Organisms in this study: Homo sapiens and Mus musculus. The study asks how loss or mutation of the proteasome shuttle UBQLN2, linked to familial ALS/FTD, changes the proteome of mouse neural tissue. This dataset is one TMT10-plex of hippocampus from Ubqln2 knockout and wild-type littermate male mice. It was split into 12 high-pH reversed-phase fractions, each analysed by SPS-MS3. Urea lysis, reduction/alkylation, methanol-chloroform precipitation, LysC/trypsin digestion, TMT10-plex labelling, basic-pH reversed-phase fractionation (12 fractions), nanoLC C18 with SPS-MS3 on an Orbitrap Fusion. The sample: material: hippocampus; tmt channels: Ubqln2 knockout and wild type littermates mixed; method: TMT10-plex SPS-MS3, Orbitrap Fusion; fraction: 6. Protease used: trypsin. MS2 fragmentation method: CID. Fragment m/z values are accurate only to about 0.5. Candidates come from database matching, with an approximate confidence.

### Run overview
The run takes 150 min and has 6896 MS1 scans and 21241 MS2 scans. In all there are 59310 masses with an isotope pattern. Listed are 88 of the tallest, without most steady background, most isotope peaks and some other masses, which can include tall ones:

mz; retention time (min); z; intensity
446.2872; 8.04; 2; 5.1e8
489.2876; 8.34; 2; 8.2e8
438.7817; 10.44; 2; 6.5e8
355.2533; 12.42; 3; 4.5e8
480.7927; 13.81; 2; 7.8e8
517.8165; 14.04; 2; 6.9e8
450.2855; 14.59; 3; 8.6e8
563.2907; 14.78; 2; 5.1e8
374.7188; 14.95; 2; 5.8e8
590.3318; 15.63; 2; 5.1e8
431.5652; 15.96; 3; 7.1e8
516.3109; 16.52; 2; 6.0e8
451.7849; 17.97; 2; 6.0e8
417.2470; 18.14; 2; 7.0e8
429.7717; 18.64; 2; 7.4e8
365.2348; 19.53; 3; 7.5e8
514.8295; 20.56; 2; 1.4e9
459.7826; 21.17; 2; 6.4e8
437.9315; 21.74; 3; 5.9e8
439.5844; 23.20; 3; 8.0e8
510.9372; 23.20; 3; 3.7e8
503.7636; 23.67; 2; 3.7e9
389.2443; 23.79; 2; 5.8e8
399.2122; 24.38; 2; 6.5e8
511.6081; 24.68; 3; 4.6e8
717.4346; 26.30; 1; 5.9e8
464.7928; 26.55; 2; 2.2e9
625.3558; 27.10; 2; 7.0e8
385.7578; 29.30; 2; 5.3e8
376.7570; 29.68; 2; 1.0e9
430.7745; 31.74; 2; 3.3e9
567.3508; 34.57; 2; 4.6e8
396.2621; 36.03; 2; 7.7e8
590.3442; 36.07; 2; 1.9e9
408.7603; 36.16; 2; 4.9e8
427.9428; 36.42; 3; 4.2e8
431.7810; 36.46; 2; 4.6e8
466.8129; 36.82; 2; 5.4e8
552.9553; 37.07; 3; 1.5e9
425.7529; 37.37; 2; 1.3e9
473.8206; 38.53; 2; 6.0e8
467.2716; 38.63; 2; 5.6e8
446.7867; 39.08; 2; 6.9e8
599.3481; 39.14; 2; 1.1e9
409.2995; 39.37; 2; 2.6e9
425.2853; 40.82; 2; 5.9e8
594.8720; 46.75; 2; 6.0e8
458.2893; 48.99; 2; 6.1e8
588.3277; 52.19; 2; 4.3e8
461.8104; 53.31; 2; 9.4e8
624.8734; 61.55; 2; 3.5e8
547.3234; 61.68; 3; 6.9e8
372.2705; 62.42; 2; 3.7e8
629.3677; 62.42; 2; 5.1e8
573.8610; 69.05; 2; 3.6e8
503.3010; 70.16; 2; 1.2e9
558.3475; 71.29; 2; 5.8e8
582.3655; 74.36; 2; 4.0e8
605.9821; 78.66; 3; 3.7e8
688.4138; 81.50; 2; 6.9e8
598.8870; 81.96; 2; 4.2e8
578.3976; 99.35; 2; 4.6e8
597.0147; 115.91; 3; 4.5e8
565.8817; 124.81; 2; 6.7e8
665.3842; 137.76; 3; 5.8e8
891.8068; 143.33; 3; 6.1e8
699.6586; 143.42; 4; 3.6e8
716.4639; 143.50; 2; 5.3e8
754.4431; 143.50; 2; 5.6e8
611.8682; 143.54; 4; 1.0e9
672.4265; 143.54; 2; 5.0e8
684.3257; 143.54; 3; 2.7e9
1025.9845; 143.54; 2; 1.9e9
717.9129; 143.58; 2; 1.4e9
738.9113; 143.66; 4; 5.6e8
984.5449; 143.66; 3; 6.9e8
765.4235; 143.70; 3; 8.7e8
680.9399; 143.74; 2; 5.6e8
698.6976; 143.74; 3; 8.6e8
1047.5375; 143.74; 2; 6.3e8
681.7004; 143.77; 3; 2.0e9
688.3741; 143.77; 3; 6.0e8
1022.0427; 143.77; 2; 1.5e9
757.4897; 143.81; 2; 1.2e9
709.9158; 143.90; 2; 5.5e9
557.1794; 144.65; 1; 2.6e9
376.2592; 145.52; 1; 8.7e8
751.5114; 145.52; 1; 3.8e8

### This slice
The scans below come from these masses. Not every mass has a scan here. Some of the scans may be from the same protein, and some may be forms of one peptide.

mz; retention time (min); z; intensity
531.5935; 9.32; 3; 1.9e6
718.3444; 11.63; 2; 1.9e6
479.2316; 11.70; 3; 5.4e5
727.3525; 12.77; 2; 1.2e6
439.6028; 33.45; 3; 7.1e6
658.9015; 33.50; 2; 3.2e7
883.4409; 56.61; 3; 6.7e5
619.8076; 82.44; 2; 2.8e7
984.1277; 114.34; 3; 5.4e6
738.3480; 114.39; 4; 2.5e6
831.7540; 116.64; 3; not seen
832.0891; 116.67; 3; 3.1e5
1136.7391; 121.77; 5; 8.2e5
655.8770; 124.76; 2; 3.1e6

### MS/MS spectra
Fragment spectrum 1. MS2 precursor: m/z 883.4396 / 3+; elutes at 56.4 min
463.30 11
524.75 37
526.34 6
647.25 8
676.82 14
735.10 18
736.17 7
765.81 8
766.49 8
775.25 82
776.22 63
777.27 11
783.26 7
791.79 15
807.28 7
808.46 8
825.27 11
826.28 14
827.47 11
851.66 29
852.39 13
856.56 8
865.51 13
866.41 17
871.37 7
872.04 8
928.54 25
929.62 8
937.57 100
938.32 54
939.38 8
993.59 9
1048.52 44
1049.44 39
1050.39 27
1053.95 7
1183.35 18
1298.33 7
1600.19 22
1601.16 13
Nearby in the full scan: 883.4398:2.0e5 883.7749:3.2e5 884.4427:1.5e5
Candidate sequences: {"(+229.16)-NDTSQPPTLN(+0.98)SSQPANSTDSK(+229.16)": "50%", "(+229.16)-NDTSQPPTLNSSQ(+0.98)PANSTDSK(+229.16)": "35%", "something else": "15%"}
The peaks do not settle the modification site.
From: SH3 and multiple ankyrin repeat domains protein 2 (Shank2, Q80Z38)
Fragment matches, assuming the first:
y2: 463.30
y8^2: 524.75
b4: 647.25
y5: 766.49
b5: 775.25
b13-18^2: 791.79
y16-18^2: 928.54
y16^2: 937.57
y8: 1048.52
b9: 1183.35

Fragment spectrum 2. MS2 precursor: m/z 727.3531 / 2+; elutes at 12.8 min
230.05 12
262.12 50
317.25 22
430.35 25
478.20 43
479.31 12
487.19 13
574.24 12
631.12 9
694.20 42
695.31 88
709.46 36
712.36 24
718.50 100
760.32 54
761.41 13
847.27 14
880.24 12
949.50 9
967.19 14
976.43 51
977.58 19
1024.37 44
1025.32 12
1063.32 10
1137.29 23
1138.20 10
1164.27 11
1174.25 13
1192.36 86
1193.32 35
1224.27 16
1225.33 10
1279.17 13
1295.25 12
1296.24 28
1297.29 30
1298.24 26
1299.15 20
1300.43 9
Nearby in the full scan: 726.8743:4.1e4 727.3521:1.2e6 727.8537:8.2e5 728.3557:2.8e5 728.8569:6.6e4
Candidate sequences: {"(+229.16)-SLGSGESESESR": "99%"}
From: Regulator of G-protein signaling 14 (Rgs14, P97492)
Fragment matches:
y2: 262.12
b1: 317.25
b2: 430.35
y4: 478.20
y4+i: 479.31
b3: 487.19
b4: 574.24
b5: 631.12
y6: 694.20
precursor-18^2: 718.50
b6: 760.32
b6+i: 761.41
b7: 847.27
y8: 880.24
y9: 967.19
b8: 976.43
b8+i: 977.58
y10: 1024.37
y10+i: 1025.32
b9: 1063.32
y11: 1137.29
y11+i: 1138.20
b10: 1192.36
b10+i: 1193.32

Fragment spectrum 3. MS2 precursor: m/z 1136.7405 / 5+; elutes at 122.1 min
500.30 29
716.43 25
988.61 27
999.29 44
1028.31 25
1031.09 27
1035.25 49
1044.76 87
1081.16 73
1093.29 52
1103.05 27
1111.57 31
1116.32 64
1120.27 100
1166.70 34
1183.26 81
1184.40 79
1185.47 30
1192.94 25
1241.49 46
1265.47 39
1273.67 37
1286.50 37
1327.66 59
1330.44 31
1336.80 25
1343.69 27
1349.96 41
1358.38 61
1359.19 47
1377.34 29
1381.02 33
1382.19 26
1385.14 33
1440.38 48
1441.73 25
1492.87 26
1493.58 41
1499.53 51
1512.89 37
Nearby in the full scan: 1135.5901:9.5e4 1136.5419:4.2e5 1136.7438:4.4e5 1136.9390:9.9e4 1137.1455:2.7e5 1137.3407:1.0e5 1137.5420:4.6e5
Candidate sequences: no peptide assigned

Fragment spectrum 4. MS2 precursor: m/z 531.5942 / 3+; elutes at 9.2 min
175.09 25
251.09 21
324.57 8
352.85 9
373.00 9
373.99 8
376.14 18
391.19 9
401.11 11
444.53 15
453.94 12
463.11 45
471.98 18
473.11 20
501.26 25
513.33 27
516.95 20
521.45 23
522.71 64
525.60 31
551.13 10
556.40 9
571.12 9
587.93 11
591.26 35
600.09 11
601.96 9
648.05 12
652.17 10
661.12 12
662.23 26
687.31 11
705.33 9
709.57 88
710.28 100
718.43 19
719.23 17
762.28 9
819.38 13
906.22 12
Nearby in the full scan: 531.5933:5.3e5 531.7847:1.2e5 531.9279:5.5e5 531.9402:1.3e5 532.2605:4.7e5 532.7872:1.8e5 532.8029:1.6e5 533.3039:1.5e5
Candidate sequences: {"(+229.16)-RDSVSGGGPC(+57.02)TN(+0.98)R": "99%"}
From: Glutamate receptor ionotropic, NMDA 2B (Grin2b, Q01097)
Fragment matches:
y1: 175.09
b2^2: 251.09
y5^2: 324.57
y3: 391.19
y9^2: 453.94
b8^2 or a2: 473.11
b2: 501.26
precursor-18^3: 525.60
y4: 551.13
b10^2: 601.96
y5: 648.05
b11^2: 652.17
b4: 687.31
y6: 705.33
b12^2: 710.28
y7: 762.28
y8: 819.38
y9: 906.22

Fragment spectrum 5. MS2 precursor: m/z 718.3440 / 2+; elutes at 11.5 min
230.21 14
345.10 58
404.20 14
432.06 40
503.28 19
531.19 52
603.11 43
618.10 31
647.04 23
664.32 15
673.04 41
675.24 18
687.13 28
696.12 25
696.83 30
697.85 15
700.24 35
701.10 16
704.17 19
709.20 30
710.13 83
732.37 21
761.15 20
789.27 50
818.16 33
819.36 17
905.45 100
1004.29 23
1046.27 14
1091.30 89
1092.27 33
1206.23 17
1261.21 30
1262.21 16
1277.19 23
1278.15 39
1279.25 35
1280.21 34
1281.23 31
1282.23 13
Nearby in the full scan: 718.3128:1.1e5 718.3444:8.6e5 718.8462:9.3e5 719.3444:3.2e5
Candidate sequences: {"(+229.16)-DSVSGGGPC(+57.02)TNR": "99%"}
From: Glutamate receptor ionotropic, NMDA 2B (Grin2b, Q01097)
Fragment matches:
b1: 345.10
a2: 404.20
b2: 432.06
b3: 531.19
b4: 618.10
y5: 647.04
b5: 675.24
y6-17: 687.13
y6: 704.17
precursor-18^2: 709.20
precursor-17^2: 710.13
y7: 761.15
b7: 789.27
y8: 818.16
y8+i: 819.36
y10: 1004.29
b9: 1046.27
y11: 1091.30
y11+i: 1092.27

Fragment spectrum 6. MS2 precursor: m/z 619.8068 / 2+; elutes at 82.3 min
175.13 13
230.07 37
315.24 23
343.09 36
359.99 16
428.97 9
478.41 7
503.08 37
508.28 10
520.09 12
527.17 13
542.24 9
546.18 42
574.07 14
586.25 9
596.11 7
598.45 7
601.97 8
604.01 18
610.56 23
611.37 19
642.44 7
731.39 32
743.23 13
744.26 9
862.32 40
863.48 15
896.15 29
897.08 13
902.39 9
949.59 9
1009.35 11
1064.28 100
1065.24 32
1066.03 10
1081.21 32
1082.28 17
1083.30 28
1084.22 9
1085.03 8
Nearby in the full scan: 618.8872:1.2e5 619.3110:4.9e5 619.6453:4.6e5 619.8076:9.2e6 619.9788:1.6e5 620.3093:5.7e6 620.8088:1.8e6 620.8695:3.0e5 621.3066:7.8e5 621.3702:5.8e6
Candidate sequences: {"(+229.16)-IC(+57.02)DLMSDR": "98%"}
From: Glutamate receptor ionotropic, NMDA 2B (Grin2b, Q01097)
Fragment matches:
y1: 175.13
a1: 315.24
b1: 343.09
b2: 503.08
y4: 508.28
precursor-18^2: 610.56
b4: 731.39
b5: 862.32
b5+i: 863.48
y7: 896.15
y7+i: 897.08
b7: 1064.28
b7+i: 1065.24

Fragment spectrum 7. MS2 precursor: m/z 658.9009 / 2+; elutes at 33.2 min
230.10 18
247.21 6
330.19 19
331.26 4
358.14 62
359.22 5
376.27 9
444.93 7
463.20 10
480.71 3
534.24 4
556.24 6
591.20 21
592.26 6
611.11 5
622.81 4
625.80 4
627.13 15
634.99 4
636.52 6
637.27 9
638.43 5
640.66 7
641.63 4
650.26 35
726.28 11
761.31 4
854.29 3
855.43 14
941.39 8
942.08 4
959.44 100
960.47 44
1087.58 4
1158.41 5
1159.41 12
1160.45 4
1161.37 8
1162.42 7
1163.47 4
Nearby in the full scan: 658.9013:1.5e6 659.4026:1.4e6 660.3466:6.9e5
Candidate sequences: {"(+229.16)-QPTVAGASK(+229.16)": "99%"}
From: Glutamate receptor ionotropic, NMDA 2B (Grin2b, Q01097)
Fragment matches:
a1: 330.19
b1: 358.14
y1: 376.27
y2: 463.20
y3: 534.24
b3: 556.24
y4: 591.20
y4+i: 592.26
b4-18: 637.27
b4-18+i: 638.43
precursor-18^2: 650.26
b5: 726.28
y6: 761.31
b7: 854.29
b8: 941.39
y8: 959.44
y8+i: 960.47

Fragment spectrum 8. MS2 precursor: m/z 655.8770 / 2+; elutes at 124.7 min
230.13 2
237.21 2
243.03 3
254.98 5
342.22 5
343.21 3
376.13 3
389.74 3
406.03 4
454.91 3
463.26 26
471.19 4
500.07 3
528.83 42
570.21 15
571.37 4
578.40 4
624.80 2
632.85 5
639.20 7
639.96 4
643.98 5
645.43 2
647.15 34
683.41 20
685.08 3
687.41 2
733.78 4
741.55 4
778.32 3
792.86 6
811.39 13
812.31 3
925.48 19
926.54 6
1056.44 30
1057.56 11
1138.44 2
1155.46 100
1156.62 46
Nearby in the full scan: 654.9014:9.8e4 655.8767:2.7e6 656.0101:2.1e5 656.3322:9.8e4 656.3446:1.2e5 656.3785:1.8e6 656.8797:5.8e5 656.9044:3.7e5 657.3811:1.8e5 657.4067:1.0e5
Candidate sequences: {"(+229.16)-IQVLQNMVH": "99%"}
From: 3',5'-cyclic-AMP phosphodiesterase 4D (Pde4d, Q01063)
Fragment matches:
y2: 254.98
b2: 471.19
y4: 500.07
b3: 570.21
b3+i: 571.37
precursor-18^2: 647.15
b4: 683.41
b5: 811.39
b5+i: 812.31
b6: 925.48
b6+i: 926.54
b7: 1056.44
b7+i: 1057.56
b8-17: 1138.44
b8: 1155.46
b8+i: 1156.62

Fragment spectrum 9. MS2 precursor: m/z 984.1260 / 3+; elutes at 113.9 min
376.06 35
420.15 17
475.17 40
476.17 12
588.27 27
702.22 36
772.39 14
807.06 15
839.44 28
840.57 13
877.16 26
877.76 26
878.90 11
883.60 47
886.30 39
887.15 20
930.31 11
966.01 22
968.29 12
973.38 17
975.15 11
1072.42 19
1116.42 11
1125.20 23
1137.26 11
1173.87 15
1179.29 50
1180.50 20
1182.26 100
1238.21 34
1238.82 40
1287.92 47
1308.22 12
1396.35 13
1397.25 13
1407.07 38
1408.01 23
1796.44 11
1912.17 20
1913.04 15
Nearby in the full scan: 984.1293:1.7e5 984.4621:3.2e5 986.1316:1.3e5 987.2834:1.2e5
Candidate sequences: {"(+42.01)-MEGYQRPC(+57.02)DEVGFNADEAHNIVK(+229.16)": "99%"}
From: Dynein light chain Tctex-type 3 (Dynlt3, P56387)
Fragment matches:
y1: 376.06
y5^2: 420.15
y2: 475.17
y2+i: 476.17
y3: 588.27
y4: 702.22
y12^2: 772.39
b6: 807.06
y5: 839.44
y5+i: 840.57
y21^3: 883.60
y14^2: 886.30
y17^2: 1072.42
b19-17^2 or b19-18^2: 1116.42
b19^2: 1125.20
b9: 1179.29
b20^2: 1182.26
b21^2: 1238.82
b22^2: 1287.92
b10: 1308.22
b15: 1796.44

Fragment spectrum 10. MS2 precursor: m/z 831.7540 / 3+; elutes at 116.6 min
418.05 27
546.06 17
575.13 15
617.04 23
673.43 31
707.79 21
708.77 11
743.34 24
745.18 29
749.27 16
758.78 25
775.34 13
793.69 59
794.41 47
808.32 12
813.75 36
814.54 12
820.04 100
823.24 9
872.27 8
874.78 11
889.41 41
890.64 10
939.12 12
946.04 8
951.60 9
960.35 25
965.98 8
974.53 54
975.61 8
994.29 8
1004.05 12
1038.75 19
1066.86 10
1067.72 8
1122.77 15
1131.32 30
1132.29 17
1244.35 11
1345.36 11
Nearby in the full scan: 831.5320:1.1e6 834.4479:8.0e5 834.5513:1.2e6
Candidate sequences: {"(+229.16)-MVLAVSDGELTSTAGSQAQGEGR": "99%"}
From: Regulator of G-protein signaling 14 (Rgs14, P97492)
Fragment matches:
y4: 418.05
y5: 546.06
y12^2: 575.13
y6: 617.04
b11^2: 673.43
b12-18^2: 707.79
b5: 743.34
y7: 745.18
y16^2: 775.34
b14-18^2: 793.69
y9-17: 872.27
b16^2: 874.78
y9: 889.41
b17^2: 939.12
y10: 960.35
b18^2: 974.53
b19^2: 1038.75
y22^2 or b20^2: 1066.86
b10: 1244.35

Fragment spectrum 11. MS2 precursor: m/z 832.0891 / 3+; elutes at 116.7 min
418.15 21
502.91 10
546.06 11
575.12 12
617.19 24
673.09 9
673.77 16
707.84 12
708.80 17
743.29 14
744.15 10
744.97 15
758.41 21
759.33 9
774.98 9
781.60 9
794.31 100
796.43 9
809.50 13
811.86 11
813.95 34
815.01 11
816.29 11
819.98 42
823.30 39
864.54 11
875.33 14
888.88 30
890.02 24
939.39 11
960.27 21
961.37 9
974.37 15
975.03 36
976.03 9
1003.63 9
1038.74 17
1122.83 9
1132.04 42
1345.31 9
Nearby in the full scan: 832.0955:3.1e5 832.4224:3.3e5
Candidate sequences: {"(+229.16)-MVLAVSDGELTSTAGSQAQGEGR at M+1": "90%"}
From: Regulator of G-protein signaling 14 (Rgs14, P97492)
Fragment matches:
y4: 418.15
y5: 546.06
y12^2: 575.12
y6: 617.19
b12-18^2: 707.84
b5: 743.29
b13-18^2: 758.41
y16^2: 774.98
b14-18^2 or b14-17^2: 794.31
y17-18^2: 823.30
b16^2: 875.33
b17^2: 939.39
y10: 960.27
y10+i: 961.37
b18^2 or a8: 974.37
b19^2: 1038.74
b21^2: 1132.04

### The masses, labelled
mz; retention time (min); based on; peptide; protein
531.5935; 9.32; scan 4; (+229.16)-RDSVSGGGPC(+57.02)TN(+0.98)R; Grin2b
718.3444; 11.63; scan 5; (+229.16)-DSVSGGGPC(+57.02)TNR; Grin2b
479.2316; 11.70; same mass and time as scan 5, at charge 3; (+229.16)-DSVSGGGPC(+57.02)TNR; Grin2b
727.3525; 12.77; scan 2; (+229.16)-SLGSGESESESR; Rgs14
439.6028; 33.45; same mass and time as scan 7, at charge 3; (+229.16)-QPTVAGASK(+229.16); Grin2b
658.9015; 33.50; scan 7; (+229.16)-QPTVAGASK(+229.16); Grin2b
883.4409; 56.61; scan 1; (+229.16)-NDTSQPPTLN(+0.98)SSQPANSTDSK(+229.16) (site uncertain); Shank2
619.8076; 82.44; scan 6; (+229.16)-IC(+57.02)DLMSDR; Grin2b
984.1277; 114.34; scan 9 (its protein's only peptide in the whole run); (+42.01)-MEGYQRPC(+57.02)DEVGFNADEAHNIVK(+229.16); Dynlt3 (rests on one peptide)
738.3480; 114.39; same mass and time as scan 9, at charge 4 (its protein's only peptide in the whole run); (+42.01)-MEGYQRPC(+57.02)DEVGFNADEAHNIVK(+229.16); Dynlt3 (rests on one peptide)
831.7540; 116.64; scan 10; (+229.16)-MVLAVSDGELTSTAGSQAQGEGR; Rgs14
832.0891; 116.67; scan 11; (+229.16)-MVLAVSDGELTSTAGSQAQGEGR at M+1; Rgs14
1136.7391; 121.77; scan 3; unassigned; -
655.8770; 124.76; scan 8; (+229.16)-IQVLQNMVH; Pde4d

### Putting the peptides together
- Scans 2, 10 and 11: 2 peptides of Regulator of G-protein signaling 14 (Rgs14, P97492). These scans cover residues 15-37 and 289-300 of its 547 residues.
- Scans 4, 5, 6 and 7: 4 peptides of Glutamate receptor ionotropic, NMDA 2B (Grin2b, Q01097). These scans cover residues 85-92, 1164-1176 and 1406-1414 of its 1482 residues.